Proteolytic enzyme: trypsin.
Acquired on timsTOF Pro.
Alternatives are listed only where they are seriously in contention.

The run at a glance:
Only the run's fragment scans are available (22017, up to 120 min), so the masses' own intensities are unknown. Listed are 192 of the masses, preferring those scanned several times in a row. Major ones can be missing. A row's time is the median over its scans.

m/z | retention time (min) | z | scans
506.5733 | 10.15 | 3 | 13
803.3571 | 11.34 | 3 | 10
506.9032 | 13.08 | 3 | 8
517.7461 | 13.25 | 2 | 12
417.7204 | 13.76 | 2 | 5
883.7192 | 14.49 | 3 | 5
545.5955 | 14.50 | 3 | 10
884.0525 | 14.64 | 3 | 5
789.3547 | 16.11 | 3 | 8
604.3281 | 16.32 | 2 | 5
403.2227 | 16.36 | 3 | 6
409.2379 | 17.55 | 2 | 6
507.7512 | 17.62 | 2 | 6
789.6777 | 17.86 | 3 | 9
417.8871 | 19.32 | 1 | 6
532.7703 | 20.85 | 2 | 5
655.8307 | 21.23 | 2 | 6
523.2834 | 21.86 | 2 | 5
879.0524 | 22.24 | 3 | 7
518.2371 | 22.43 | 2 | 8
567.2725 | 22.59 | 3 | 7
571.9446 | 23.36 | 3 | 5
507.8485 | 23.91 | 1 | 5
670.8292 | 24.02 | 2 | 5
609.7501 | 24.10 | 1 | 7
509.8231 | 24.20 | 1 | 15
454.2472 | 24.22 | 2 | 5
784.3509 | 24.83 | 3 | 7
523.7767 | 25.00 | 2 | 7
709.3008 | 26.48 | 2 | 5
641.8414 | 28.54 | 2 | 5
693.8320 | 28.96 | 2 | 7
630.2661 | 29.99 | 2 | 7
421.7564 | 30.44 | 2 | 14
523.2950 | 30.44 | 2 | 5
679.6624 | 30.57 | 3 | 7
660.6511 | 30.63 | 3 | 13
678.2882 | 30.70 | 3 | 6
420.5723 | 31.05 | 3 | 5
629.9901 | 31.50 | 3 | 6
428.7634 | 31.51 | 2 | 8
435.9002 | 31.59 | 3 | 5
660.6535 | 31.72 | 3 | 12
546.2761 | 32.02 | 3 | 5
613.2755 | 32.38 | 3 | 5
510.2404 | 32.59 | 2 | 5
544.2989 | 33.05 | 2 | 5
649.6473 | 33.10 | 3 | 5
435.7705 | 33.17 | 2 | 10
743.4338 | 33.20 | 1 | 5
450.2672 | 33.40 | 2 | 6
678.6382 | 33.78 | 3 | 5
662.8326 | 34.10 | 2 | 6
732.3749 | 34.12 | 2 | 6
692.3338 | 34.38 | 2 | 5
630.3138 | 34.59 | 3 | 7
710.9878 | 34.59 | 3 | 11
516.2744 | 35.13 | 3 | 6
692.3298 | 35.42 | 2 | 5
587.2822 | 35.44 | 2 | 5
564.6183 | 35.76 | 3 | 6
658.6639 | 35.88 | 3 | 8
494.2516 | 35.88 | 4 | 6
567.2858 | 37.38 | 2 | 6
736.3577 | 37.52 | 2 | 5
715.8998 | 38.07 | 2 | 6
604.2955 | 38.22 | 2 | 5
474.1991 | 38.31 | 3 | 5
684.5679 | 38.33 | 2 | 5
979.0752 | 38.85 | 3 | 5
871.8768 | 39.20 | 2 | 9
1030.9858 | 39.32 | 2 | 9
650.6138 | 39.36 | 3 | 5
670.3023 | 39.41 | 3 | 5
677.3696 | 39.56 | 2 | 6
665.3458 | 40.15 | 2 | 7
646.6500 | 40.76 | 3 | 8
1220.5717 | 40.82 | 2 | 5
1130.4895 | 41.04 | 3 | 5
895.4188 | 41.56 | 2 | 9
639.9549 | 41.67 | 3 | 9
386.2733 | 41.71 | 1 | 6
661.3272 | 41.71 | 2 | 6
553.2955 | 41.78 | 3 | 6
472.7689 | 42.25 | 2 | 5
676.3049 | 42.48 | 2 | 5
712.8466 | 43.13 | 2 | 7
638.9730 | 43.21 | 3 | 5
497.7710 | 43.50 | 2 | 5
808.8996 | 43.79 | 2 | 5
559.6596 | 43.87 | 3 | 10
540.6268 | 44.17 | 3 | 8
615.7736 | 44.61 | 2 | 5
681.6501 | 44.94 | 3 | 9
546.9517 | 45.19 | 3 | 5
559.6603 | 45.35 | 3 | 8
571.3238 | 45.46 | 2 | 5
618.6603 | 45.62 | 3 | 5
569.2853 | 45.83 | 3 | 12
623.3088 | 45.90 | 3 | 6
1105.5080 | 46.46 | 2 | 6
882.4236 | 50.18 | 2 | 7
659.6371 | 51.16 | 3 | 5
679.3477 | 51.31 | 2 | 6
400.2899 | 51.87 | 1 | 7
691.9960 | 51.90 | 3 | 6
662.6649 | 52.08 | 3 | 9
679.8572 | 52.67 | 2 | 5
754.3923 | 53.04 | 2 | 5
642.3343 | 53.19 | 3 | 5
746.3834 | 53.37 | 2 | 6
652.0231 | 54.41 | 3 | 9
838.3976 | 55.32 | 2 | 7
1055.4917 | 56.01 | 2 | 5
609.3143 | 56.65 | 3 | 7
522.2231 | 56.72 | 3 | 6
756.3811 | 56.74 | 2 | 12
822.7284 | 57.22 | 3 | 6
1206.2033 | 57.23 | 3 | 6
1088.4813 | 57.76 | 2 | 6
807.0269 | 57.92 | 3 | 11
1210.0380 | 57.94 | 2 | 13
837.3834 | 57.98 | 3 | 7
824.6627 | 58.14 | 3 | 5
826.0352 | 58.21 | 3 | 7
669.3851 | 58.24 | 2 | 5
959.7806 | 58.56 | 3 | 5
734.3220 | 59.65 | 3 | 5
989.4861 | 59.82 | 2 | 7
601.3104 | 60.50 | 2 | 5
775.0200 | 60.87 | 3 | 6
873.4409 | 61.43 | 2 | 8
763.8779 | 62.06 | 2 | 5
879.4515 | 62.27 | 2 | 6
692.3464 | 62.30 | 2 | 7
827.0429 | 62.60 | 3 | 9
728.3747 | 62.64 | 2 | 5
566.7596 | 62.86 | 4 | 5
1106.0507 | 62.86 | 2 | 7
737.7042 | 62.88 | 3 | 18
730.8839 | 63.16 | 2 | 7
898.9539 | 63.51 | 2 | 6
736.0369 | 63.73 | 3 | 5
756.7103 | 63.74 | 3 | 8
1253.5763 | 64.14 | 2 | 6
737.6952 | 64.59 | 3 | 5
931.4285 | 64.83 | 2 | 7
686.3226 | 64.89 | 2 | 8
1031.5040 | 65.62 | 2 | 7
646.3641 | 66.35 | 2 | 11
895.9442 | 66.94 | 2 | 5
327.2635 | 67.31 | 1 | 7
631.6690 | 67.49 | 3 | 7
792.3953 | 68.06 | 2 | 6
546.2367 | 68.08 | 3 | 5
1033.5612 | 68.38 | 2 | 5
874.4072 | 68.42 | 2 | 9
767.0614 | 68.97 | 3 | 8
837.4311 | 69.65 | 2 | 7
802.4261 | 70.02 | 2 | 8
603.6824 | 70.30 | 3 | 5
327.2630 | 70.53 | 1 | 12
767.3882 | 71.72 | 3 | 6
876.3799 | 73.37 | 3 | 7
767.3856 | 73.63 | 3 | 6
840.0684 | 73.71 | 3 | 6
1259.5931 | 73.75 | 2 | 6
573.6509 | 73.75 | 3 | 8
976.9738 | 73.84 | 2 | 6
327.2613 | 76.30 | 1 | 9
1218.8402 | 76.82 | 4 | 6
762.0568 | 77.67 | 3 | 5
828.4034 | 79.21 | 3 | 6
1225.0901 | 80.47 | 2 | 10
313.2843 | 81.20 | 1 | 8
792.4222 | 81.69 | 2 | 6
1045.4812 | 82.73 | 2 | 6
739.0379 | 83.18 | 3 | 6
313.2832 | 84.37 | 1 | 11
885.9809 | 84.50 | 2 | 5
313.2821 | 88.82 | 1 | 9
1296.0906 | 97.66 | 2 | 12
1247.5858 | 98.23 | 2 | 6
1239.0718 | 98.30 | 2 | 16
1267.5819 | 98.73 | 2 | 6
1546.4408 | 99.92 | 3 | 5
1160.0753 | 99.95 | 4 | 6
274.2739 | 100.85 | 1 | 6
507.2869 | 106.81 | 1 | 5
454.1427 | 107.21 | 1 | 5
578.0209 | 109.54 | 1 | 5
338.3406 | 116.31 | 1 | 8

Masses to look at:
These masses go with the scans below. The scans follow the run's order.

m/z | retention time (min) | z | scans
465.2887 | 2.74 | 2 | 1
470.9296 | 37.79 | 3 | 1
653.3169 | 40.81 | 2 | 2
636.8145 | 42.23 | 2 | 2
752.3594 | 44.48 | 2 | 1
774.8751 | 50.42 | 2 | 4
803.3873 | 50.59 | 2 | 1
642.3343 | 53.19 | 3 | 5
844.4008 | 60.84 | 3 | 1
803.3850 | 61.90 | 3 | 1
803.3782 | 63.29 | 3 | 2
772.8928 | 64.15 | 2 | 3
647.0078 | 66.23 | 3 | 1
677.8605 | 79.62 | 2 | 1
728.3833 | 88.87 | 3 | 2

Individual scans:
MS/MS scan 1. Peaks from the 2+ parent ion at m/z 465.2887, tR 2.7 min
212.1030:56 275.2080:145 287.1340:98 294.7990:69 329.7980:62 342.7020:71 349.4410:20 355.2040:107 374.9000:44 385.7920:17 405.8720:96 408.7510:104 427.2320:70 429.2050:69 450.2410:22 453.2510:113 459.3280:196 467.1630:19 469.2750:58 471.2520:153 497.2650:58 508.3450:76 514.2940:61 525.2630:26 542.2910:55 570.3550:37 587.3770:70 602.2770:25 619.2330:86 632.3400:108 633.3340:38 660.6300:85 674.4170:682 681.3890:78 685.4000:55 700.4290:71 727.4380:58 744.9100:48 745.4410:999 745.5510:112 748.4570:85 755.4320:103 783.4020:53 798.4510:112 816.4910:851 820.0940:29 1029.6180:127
Peak annotations: {"y2": 275.21, "internal-ASQ": 287.13, "y8++": 408.75, "b5-H2O": 453.25, "y4": 459.33, "b5": 471.25, "a6": 514.29, "b6-NH3": 525.26, "b6": 542.29, "y5-NH3": 570.36, "y5": 587.38, "y6": 674.42, "y7-H2O": 727.44, "y8": 816.49}
Call: IAASQALKK, probability 0.95

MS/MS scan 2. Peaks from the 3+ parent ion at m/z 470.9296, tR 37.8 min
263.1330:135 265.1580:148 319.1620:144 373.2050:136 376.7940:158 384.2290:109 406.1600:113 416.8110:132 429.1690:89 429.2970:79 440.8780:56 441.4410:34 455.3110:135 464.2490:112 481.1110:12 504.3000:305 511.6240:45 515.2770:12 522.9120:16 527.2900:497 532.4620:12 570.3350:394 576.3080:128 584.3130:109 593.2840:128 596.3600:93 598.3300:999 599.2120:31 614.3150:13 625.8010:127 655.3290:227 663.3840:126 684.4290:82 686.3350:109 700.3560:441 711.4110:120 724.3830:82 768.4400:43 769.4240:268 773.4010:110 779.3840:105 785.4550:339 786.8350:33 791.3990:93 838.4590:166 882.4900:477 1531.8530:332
Peak annotations: {"y3": 319.16, "b5": 527.29, "a6": 570.34, "b6": 598.33, "y7": 700.36, "b7": 711.41, "b8": 768.44, "b9": 882.49}
Call: GRVVDALGNPIDGK, probability 0.90

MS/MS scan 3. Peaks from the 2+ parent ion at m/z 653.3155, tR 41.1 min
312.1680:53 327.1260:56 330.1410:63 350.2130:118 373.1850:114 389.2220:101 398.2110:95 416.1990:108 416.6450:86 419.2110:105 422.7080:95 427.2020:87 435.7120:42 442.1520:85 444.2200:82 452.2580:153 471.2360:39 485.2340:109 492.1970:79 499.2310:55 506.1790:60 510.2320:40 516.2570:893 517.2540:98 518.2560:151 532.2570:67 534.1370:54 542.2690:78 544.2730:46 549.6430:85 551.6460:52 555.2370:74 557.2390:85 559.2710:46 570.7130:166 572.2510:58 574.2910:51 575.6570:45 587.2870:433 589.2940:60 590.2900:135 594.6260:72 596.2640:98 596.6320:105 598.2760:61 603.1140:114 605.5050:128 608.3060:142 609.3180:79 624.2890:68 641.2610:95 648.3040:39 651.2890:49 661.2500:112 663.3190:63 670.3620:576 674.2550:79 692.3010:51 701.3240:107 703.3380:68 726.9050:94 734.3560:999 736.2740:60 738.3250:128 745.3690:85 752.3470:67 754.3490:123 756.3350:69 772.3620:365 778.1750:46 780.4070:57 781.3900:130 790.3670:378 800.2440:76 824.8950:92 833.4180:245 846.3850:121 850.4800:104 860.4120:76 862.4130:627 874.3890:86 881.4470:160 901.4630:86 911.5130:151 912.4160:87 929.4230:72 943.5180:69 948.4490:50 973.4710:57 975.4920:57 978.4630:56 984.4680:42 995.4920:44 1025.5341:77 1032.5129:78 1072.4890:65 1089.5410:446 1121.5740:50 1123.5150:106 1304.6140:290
Peak annotations: {"y3": 419.21, "internal-QFAP": 444.22, "y4-CH4SO": 452.26, "y4-NH3": 499.23, "y4": 516.26, "b6-NH3": 555.24, "b6": 572.25, "y5": 587.29, "y6-CH4SO": 670.36, "b7-H2O": 701.32, "y6": 734.36, "b8-H2O": 772.36, "b8": 790.37, "y7": 862.41, "y8": 975.49, "b10": 984.47, "y10-CH4SO": 1025.53, "y9": 1032.51, "y10": 1089.54}
Call: SEGGLQFAPPM[+15.9949]R, probability 0.99

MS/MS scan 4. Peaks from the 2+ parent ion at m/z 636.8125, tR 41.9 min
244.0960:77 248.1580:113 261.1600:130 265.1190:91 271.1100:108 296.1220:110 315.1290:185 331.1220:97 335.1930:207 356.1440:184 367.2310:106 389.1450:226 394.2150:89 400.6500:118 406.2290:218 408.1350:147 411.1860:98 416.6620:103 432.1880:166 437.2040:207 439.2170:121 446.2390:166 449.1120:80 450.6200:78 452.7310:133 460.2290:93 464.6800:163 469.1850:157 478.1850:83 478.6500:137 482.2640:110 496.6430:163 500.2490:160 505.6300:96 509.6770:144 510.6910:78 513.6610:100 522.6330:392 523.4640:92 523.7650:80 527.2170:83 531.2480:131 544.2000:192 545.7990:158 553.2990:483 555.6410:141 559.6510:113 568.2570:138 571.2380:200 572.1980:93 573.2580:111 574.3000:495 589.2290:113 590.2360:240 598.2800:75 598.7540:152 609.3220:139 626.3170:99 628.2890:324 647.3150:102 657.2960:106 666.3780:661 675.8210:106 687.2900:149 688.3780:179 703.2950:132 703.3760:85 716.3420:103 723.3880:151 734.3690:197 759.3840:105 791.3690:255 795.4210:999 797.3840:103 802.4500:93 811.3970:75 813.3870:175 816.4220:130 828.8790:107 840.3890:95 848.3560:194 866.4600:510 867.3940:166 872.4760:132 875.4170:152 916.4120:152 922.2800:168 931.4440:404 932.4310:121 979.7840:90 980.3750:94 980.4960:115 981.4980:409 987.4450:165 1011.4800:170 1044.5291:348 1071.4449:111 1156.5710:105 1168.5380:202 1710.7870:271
Peak annotations: {"y2": 248.16, "a2": 265.12, "internal-NAE": 315.13, "y3": 335.19, "b3-H2O": 389.15, "y4": 406.23, "b4": 478.19, "y5": 553.30, "b5-H2O": 589.23, "prec-NH3++": 628.29, "y6": 666.38, "b6-NH3": 703.30, "y7": 795.42, "y8": 866.46, "b7": 867.39, "y9": 980.50}
Call: EYNAELFASTK, probability 0.99

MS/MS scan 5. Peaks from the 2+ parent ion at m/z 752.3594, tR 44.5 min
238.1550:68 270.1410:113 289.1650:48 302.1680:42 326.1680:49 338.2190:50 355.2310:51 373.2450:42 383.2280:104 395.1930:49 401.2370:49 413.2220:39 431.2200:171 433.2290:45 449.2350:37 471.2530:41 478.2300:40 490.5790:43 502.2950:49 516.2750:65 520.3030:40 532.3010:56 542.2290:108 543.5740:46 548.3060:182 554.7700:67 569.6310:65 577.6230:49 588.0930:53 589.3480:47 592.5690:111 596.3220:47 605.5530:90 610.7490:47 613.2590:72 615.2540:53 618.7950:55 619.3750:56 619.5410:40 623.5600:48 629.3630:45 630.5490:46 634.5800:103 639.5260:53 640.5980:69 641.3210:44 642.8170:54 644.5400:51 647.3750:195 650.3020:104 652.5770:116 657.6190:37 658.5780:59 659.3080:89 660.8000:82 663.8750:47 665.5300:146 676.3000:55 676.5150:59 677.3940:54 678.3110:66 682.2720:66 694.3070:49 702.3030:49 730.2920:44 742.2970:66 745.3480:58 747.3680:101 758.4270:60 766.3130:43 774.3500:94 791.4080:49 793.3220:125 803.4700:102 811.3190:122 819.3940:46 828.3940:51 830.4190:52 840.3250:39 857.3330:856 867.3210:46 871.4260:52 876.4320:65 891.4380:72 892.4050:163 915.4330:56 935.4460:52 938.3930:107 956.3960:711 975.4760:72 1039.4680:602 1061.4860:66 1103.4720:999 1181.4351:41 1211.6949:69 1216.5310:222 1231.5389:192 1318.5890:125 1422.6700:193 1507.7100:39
Peak annotations: {"b3-H2O": 270.14, "internal-STI": 302.17, "a4": 373.25, "b4-H2O": 383.23, "y3": 395.19, "b4": 401.24, "internal-STIF": 449.24, "y4-CH4SO": 478.23, "y4": 542.23, "b5": 548.31, "y5": 613.26, "a6": 619.38, "b6-H2O": 629.36, "b6": 647.38, "y11-H2O++": 650.30, "y11++": 659.31, "y6-CH4SO": 678.31, "y12-NH3++": 694.31, "y6": 742.30, "y7": 857.33, "b8": 891.44, "y8-CH4SO": 892.41, "y8-H2O": 938.39, "y8": 956.40, "y9-CH4SO": 1039.47, "y9": 1103.47, "y10": 1216.53}
Call: VSTIFVDEAM[+15.9949]TM[+15.9949]K, probability 0.99

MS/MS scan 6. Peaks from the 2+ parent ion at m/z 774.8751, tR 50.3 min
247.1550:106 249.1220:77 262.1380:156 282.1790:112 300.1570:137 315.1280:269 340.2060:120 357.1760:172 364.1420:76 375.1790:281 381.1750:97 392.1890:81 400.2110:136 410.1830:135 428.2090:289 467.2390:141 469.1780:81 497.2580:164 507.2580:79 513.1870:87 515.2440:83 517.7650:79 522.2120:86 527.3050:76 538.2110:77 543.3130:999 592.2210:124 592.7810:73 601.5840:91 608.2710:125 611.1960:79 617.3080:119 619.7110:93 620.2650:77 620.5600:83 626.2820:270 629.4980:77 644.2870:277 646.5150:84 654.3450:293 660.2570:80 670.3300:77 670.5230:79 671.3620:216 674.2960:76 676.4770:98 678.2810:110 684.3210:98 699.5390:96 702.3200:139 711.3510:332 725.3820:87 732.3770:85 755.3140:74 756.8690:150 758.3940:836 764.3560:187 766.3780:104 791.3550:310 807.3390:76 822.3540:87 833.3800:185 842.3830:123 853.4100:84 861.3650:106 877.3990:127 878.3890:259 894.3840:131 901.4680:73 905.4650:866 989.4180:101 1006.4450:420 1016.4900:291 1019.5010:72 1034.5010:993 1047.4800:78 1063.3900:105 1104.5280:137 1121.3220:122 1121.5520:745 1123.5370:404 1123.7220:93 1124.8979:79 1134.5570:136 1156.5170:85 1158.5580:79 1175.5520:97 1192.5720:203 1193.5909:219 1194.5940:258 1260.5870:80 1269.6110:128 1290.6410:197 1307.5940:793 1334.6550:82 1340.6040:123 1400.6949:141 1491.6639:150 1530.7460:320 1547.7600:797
Peak annotations: {"y2": 262.14, "internal-PAI": 282.18, "internal-AID": 300.16, "b4": 357.18, "b5": 428.21, "b6": 515.24, "y9++": 517.77, "y5": 543.31, "b7-H2O": 626.28, "b7": 644.29, "y6-NH3": 654.35, "y6": 671.36, "y7": 758.39, "prec-NH3++": 766.38, "b8": 791.36, "b9": 878.39, "y8": 905.47, "b10-NH3": 989.42, "b10": 1006.45, "y9-H2O": 1016.49, "y9": 1034.50, "y10-NH3": 1104.53, "y10": 1121.55, "b12-H2O": 1156.52, "y11-NH3": 1175.55, "y11": 1192.57, "b13-H2O": 1269.61, "y12": 1307.59}
Call: GAIDASEFSQPAIDK, probability 0.99

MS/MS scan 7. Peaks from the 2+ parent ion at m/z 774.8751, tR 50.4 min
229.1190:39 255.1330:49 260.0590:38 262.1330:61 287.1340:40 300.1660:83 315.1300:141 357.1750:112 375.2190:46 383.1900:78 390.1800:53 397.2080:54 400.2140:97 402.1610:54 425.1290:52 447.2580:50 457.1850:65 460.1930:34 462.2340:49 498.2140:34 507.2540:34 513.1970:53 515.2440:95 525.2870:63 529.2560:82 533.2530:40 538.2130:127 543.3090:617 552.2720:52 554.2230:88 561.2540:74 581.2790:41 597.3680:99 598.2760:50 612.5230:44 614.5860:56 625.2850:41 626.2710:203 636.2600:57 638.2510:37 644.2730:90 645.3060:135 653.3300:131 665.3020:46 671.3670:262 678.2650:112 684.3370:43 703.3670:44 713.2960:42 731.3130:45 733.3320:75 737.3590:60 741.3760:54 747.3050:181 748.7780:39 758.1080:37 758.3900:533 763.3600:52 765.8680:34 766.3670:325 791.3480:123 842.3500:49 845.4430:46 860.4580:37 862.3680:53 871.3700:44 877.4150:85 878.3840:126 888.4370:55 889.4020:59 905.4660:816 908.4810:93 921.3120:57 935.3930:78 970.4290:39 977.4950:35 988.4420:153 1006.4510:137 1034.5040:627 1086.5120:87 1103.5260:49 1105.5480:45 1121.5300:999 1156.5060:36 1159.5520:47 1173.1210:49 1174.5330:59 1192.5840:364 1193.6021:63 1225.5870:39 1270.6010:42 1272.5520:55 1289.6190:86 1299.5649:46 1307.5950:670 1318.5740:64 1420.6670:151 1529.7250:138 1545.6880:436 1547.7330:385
The same precursor as scan 6 and at about the same time. Recurring here: that scan's y5, y6, y7, y8, y9, y10, y11 and y12.
Peak annotations: {"y2": 262.13, "b4": 357.18, "y3": 375.22, "internal-PAID": 397.21, "b6": 515.24, "y5": 543.31, "y10-H2O++": 552.27, "b7-H2O": 626.27, "b7": 644.27, "y12-H2O++": 645.31, "y6": 671.37, "y14-H2O++": 737.36, "y7-NH3": 741.38, "y7": 758.39, "a8": 763.36, "prec-H2O++": 765.87, "prec-NH3++": 766.37, "b8": 791.35, "b9": 878.38, "y8-NH3": 888.44, "y8": 905.47, "b10-H2O": 988.44, "b10": 1006.45, "y9": 1034.50, "y10-H2O": 1103.53, "y10": 1121.53, "b12-H2O": 1156.51, "b12": 1174.53, "y11": 1192.58, "b13-NH3": 1270.60, "y12-H2O": 1289.62, "y12": 1307.60, "y13": 1420.67}
Call: GAIDASEFSQPAIDK, probability 0.99

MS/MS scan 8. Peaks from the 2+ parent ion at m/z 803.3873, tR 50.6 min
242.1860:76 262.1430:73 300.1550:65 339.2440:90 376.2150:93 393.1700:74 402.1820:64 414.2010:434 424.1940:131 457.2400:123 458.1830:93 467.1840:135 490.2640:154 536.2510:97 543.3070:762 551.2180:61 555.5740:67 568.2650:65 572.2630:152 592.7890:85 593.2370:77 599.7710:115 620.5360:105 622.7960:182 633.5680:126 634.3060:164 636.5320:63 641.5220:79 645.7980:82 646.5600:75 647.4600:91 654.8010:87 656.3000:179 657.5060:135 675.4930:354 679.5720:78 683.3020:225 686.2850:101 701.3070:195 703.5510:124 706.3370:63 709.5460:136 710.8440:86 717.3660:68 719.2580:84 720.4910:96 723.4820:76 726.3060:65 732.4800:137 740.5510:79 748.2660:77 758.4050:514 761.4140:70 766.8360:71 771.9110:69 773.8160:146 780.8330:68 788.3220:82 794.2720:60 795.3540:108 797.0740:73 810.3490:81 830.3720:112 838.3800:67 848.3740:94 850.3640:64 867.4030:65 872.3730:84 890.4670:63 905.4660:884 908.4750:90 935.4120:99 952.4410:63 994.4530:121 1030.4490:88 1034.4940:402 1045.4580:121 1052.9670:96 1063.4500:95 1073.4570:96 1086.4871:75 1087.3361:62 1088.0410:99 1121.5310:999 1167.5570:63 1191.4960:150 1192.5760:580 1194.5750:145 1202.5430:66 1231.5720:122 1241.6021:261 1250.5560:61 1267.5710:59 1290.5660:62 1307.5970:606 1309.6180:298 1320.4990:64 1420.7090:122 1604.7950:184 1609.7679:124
Relative to scan 6, this peptide measures about 57.02 Da heavier. The peaks in common include that scan's y2, y5, y7, y8, y9, y10, y11 and y12. Moved by the same mass: that scan's b4 to 414.20, b6 to 572.26, b7 to 701.31, b8 to 848.37, b9 to 935.41.
Peak annotations: {"y2": 262.14, "internal-AID": 300.16, "b4": 414.20, "y5": 543.31, "b6": 572.26, "y12-NH3++": 645.80, "b7-H2O": 683.30, "b7": 701.31, "y13++": 710.84, "y7": 758.41, "b8-H2O": 830.37, "b8": 848.37, "y8": 905.47, "b9": 935.41, "y9": 1034.49, "b10-H2O": 1045.46, "b10": 1063.45, "y10": 1121.53, "y11": 1192.58, "b12": 1231.57, "y12-NH3": 1290.57, "y12": 1307.60, "y13": 1420.71}
Call: [+57.0215]-GAIDASEFSQPAIDK, probability 0.65

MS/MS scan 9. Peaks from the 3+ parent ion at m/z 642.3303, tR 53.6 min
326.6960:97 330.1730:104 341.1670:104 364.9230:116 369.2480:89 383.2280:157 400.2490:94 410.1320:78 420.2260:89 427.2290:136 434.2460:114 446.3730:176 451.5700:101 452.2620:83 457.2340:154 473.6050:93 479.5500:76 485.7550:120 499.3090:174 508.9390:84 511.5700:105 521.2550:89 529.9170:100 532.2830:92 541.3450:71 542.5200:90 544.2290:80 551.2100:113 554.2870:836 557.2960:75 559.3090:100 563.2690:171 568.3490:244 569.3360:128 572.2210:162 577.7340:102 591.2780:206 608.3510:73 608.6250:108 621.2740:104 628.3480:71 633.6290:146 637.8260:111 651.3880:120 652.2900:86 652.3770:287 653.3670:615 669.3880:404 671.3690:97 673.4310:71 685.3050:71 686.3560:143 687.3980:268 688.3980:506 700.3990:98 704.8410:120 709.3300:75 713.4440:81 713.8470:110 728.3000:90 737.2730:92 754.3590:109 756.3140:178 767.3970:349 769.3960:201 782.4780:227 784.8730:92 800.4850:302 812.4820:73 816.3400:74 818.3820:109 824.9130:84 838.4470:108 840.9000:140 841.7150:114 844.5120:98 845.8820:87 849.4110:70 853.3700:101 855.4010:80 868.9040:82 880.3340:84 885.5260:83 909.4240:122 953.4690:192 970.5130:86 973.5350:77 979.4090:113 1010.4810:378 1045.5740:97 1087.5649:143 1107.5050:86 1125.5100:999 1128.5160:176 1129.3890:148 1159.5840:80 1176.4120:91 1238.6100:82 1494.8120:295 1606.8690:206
Peak annotations: {"b4-NH3": 383.23, "b4": 400.25, "y4": 554.29, "y10++": 563.27, "b6-H2O": 568.35, "b6-NH3": 569.34, "y5": 653.37, "b7-H2O": 669.39, "b14++": 686.36, "b7": 687.40, "y13-H2O++": 704.84, "y13++": 713.85, "y6": 767.40, "b8-H2O": 782.48, "b8": 800.49, "y7": 838.45, "y8": 953.47, "y9": 1010.48, "b11": 1087.56, "y10-H2O": 1107.51, "y10": 1125.51, "y11": 1238.61}
Call: KTAVVSTIN[+0.9840]GDANVPFYK, probability 0.99

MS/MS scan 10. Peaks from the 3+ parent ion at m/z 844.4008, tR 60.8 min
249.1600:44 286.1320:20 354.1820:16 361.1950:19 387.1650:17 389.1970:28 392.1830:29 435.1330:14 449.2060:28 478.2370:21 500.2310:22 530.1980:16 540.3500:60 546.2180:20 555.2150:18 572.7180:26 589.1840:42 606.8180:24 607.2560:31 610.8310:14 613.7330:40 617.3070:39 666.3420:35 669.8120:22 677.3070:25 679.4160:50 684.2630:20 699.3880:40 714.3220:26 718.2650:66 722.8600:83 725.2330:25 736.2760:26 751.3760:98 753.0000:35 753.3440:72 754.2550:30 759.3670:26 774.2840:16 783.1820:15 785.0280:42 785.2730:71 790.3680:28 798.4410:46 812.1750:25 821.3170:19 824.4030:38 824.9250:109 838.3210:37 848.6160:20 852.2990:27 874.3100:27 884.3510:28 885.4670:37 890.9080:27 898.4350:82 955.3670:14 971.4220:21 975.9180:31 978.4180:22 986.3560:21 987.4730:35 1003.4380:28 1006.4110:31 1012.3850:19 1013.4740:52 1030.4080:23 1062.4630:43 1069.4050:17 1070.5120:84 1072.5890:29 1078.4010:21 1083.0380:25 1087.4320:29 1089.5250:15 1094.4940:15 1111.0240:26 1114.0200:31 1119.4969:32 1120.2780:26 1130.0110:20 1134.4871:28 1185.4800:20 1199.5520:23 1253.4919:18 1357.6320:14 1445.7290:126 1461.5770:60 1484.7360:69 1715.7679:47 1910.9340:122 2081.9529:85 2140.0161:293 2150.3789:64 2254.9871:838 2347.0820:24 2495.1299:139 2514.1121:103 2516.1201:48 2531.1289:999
Peak annotations: {"a2": 249.16, "b3": 392.18, "b4": 449.21, "y12++": 617.31, "y6": 699.39, "b7-H2O": 718.27, "y14++": 722.86, "b7": 736.28, "y15++": 751.38, "y7": 798.44, "y8": 885.47, "y17++": 898.44, "b9-H2O": 1012.39, "y19++": 1013.47, "b9": 1030.41, "b10-H2O": 1069.41, "b10": 1087.43, "y22-NH3++": 1119.50, "b13": 1461.58, "y15-NH3": 1484.74, "y18": 1910.93, "y22": 2254.99, "prec": 2531.13}
Call: YLDGGDDFFGPNYGGASVHTNVTK, probability 0.90

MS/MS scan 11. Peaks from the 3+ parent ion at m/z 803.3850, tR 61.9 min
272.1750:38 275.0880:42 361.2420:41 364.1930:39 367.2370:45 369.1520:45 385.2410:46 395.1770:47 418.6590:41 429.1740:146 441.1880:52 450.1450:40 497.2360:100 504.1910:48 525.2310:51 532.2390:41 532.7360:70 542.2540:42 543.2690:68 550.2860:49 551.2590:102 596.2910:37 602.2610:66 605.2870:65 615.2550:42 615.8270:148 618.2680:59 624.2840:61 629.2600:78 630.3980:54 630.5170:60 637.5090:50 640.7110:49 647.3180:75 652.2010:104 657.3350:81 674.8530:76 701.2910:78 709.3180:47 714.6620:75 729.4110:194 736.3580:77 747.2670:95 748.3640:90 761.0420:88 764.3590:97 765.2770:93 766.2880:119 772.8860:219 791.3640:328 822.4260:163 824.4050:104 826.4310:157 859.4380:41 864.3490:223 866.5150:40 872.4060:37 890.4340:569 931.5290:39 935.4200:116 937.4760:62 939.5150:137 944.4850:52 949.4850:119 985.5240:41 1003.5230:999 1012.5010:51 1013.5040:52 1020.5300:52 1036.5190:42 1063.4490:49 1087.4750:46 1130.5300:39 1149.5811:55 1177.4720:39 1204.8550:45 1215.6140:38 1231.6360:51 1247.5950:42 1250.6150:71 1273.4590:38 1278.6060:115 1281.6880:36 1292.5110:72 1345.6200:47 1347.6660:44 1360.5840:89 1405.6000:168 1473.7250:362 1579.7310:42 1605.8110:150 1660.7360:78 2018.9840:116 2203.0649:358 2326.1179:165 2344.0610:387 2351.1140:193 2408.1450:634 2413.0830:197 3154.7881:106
Peak annotations: {"y10-NH3++": 550.29, "y11++": 615.83, "b7": 652.20, "b8-H2O": 747.27, "y15-NH3++": 764.36, "b8": 765.28, "y15++": 772.89, "y7": 791.36, "y16++": 822.43, "y8-CH4SO": 826.43, "b9": 864.35, "y8": 890.43, "y9-CH4SO": 939.52, "y9-H2O": 985.52, "y9": 1003.52, "b12": 1063.45, "b14": 1292.51, "b15": 1405.60, "y14": 1473.73, "y23": 2351.11}
Call: GMGGAM[+31.9898]DLVAGADNIIVTM[+15.9949]THASK, probability 0.30 or GM[+31.9898]GGAMDLVAGADNIIVTM[+15.9949]THASK, probability 0.10
Positional isomers that this scan does not fully resolve.

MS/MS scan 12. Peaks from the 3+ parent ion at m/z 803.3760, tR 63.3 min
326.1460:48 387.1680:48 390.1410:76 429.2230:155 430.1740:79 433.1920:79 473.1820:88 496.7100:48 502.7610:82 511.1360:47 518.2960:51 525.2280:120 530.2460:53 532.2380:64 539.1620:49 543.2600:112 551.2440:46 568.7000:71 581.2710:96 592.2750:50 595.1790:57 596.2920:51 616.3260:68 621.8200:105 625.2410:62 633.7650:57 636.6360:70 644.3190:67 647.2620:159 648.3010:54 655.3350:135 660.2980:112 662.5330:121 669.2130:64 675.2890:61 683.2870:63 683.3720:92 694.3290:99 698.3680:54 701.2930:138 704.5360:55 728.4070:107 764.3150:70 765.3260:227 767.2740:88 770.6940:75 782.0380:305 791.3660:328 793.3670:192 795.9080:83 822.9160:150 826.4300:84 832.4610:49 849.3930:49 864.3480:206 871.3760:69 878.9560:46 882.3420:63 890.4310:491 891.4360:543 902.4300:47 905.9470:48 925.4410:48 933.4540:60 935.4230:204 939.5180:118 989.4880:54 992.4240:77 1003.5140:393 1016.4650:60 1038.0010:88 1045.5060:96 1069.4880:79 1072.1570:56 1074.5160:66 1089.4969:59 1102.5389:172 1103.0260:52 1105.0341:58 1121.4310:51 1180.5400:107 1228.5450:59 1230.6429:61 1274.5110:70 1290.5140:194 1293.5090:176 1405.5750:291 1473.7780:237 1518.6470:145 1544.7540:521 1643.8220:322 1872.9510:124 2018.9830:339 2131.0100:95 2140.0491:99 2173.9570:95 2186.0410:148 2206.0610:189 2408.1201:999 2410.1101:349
Peak annotations: {"prec-CH4SO+++": 782.04, "y7": 791.37, "y8-CH4SO": 826.43, "b9": 864.35, "y17++": 878.96, "y8": 890.43, "y8 isotope": 891.44, "y9-CH4SO": 939.52, "b11": 992.42, "y9": 1003.51, "y11": 1230.64, "b14-H2O": 1274.51, "b15": 1405.58, "y15": 1544.75, "y16": 1643.82}
Call: GMGGAM[+31.9898]DLVAGADNIIVTM[+15.9949]THASK, probability 0.25 or GM[+31.9898]GGAMDLVAGADNIIVTM[+15.9949]THASK, probability 0.15
Positional isomers that this scan does not fully resolve.

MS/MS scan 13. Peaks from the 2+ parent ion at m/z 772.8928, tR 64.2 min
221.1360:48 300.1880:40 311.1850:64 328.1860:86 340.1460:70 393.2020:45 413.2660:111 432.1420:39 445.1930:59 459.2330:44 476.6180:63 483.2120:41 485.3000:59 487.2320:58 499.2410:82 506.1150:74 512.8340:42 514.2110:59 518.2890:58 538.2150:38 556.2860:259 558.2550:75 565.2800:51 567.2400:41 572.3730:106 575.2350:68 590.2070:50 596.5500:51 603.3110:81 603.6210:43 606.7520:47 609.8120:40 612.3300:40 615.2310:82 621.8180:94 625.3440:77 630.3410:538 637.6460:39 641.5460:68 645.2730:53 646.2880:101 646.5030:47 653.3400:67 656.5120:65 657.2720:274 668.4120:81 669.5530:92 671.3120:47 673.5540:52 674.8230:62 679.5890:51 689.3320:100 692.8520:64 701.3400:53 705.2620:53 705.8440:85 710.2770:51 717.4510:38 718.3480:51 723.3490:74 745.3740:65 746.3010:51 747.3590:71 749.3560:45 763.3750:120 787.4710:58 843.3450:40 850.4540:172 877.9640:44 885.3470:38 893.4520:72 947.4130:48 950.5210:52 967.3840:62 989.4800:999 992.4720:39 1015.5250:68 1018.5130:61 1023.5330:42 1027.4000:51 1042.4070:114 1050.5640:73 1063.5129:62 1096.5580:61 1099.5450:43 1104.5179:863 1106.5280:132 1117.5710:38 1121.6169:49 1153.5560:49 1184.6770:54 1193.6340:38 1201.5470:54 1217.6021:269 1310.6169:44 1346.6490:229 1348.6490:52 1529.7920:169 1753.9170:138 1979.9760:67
Peak annotations: {"a3": 300.19, "b3": 328.19, "internal-PFDPT": 558.26, "y6-H2O": 612.33, "y6": 630.34, "b6": 653.34, "y13++": 723.35, "y7": 745.37, "y9": 989.48, "y10": 1104.52, "y11": 1217.60, "y12": 1346.65}
Call: VVEIDPFDPTSTPK, probability 0.99

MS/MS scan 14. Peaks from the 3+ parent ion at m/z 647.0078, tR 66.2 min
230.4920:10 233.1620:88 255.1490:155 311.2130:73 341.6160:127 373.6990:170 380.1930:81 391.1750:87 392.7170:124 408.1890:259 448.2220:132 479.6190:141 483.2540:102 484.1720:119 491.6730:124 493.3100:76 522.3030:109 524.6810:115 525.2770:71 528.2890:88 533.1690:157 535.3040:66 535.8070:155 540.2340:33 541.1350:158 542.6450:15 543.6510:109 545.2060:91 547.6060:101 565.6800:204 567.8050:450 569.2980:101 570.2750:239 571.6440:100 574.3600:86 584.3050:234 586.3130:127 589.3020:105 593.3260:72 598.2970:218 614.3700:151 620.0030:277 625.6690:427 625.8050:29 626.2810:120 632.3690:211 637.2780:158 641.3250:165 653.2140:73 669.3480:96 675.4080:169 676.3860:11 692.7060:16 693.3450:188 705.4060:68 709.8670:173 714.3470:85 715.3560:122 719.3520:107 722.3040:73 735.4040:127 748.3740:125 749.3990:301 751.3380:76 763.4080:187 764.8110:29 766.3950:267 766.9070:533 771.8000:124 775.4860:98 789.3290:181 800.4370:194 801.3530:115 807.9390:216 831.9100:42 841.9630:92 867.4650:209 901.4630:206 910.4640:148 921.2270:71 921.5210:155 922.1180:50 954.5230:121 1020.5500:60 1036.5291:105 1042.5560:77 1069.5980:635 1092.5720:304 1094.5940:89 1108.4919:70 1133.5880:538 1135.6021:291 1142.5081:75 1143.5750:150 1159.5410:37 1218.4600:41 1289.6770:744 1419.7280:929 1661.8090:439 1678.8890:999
Peak annotations: {"a3": 380.19, "b3": 408.19, "y5": 574.36, "prec-CH4SO+++": 625.67, "prec-NH3+++": 641.33, "y6": 675.41, "y13++": 709.87, "y14++": 766.40, "b15-NH3++": 831.91, "y8": 921.52, "y9": 1036.53, "y10": 1133.59, "y12": 1289.68, "b15-H2O": 1661.81, "y15": 1678.89}
Call: M[+15.9949]LFLEGVPDM[+15.9949]VTRTGLK, probability 0.85

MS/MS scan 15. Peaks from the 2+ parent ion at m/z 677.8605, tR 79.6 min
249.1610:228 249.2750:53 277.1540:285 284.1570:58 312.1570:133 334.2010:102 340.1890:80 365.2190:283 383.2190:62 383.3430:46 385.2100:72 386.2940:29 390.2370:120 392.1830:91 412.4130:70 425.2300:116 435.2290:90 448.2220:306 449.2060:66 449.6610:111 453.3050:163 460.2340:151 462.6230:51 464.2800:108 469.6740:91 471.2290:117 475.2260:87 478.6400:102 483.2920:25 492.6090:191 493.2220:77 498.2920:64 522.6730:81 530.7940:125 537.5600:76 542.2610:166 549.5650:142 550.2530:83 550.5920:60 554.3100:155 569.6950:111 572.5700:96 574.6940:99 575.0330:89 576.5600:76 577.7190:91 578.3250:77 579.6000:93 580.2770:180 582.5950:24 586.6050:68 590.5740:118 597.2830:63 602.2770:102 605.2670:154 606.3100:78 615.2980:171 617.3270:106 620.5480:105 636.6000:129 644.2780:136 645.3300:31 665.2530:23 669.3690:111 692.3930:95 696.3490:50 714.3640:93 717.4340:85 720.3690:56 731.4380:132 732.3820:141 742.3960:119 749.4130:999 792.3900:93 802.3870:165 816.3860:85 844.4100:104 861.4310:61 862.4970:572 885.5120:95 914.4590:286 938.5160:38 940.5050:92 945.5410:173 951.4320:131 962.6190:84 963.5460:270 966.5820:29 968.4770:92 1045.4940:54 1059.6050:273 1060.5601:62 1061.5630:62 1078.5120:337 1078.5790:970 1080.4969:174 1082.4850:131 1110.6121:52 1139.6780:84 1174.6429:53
Peak annotations: {"a2": 249.16, "b2": 277.15, "y3": 365.22, "b3": 392.18, "y4": 464.28, "b4-H2O": 475.23, "b4": 493.22, "y10-H2O++": 530.79, "b5": 606.31, "b6-H2O": 645.33, "y6": 692.39, "y7-NH3": 732.38, "y7": 749.41, "y8": 862.50, "y9-H2O": 945.54, "y9": 963.55, "y10-H2O": 1060.56, "y10-NH3": 1061.56, "y10": 1078.58, "y11-NH3": 1174.64}
Call: YIDTLGLDVFAK, probability 0.99

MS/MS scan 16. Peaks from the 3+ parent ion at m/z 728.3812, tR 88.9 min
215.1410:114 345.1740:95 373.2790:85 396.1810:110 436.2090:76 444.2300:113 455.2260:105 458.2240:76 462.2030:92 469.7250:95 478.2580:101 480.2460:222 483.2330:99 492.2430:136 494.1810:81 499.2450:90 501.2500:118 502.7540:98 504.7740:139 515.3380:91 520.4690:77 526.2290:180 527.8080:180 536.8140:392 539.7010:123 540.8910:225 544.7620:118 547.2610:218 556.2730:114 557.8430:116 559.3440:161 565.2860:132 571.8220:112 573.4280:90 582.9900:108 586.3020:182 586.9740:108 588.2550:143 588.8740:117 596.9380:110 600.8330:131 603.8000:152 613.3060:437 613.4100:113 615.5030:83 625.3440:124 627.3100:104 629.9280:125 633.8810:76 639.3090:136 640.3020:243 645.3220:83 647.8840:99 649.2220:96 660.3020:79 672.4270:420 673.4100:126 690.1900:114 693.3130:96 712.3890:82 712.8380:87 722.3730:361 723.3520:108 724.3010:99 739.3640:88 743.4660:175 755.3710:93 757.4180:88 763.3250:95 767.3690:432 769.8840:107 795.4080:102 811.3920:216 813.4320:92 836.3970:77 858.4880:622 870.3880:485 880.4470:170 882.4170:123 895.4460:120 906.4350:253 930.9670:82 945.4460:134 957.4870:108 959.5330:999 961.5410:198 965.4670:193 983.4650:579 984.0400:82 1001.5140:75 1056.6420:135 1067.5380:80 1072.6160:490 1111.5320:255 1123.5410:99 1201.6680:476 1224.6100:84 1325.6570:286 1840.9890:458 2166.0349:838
Peak annotations: {"b3": 345.17, "y3": 373.28, "internal-QLTD": 458.22, "b10-H2O++": 483.23, "b10++": 492.24, "b5": 499.25, "y10-H2O++": 527.81, "y10++": 536.81, "b11-H2O++": 547.26, "b11++": 556.27, "y5": 559.34, "y11++": 600.83, "b12-H2O++": 603.80, "b7": 627.31, "y6": 672.43, "prec-H2O+++": 722.37, "b8-H2O": 723.35, "y7": 743.47, "y8": 858.49, "b9": 870.39, "y9": 959.53, "b10-H2O": 965.47, "b10": 983.47, "y19++": 984.04, "y10": 1072.62, "b11": 1111.53, "b12": 1224.61, "b13": 1325.66}
Call: DTKPGAGNEIQLTDALDALIK, probability 0.99

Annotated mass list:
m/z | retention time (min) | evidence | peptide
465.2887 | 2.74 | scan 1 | IAASQALKK
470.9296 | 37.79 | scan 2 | GRVVDALGNPIDGK
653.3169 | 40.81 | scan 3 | SEGGLQFAPPM[+15.9949]R
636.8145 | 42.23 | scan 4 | EYNAELFASTK
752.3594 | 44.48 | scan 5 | VSTIFVDEAM[+15.9949]TM[+15.9949]K
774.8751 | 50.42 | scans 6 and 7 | GAIDASEFSQPAIDK
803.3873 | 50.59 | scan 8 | [+57.0215]-GAIDASEFSQPAIDK (uncertain)
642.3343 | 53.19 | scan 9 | KTAVVSTIN[+0.9840]GDANVPFYK
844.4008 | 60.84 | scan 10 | YLDGGDDFFGPNYGGASVHTNVTK
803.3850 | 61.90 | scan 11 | GMGGAM[+31.9898]DLVAGADNIIVTM[+15.9949]THASK (only a guess)
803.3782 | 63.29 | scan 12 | GMGGAM[+31.9898]DLVAGADNIIVTM[+15.9949]THASK (only a guess)
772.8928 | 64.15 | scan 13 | VVEIDPFDPTSTPK
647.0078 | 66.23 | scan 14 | M[+15.9949]LFLEGVPDM[+15.9949]VTRTGLK
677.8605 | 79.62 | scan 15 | YIDTLGLDVFAK
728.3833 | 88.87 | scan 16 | DTKPGAGNEIQLTDALDALIK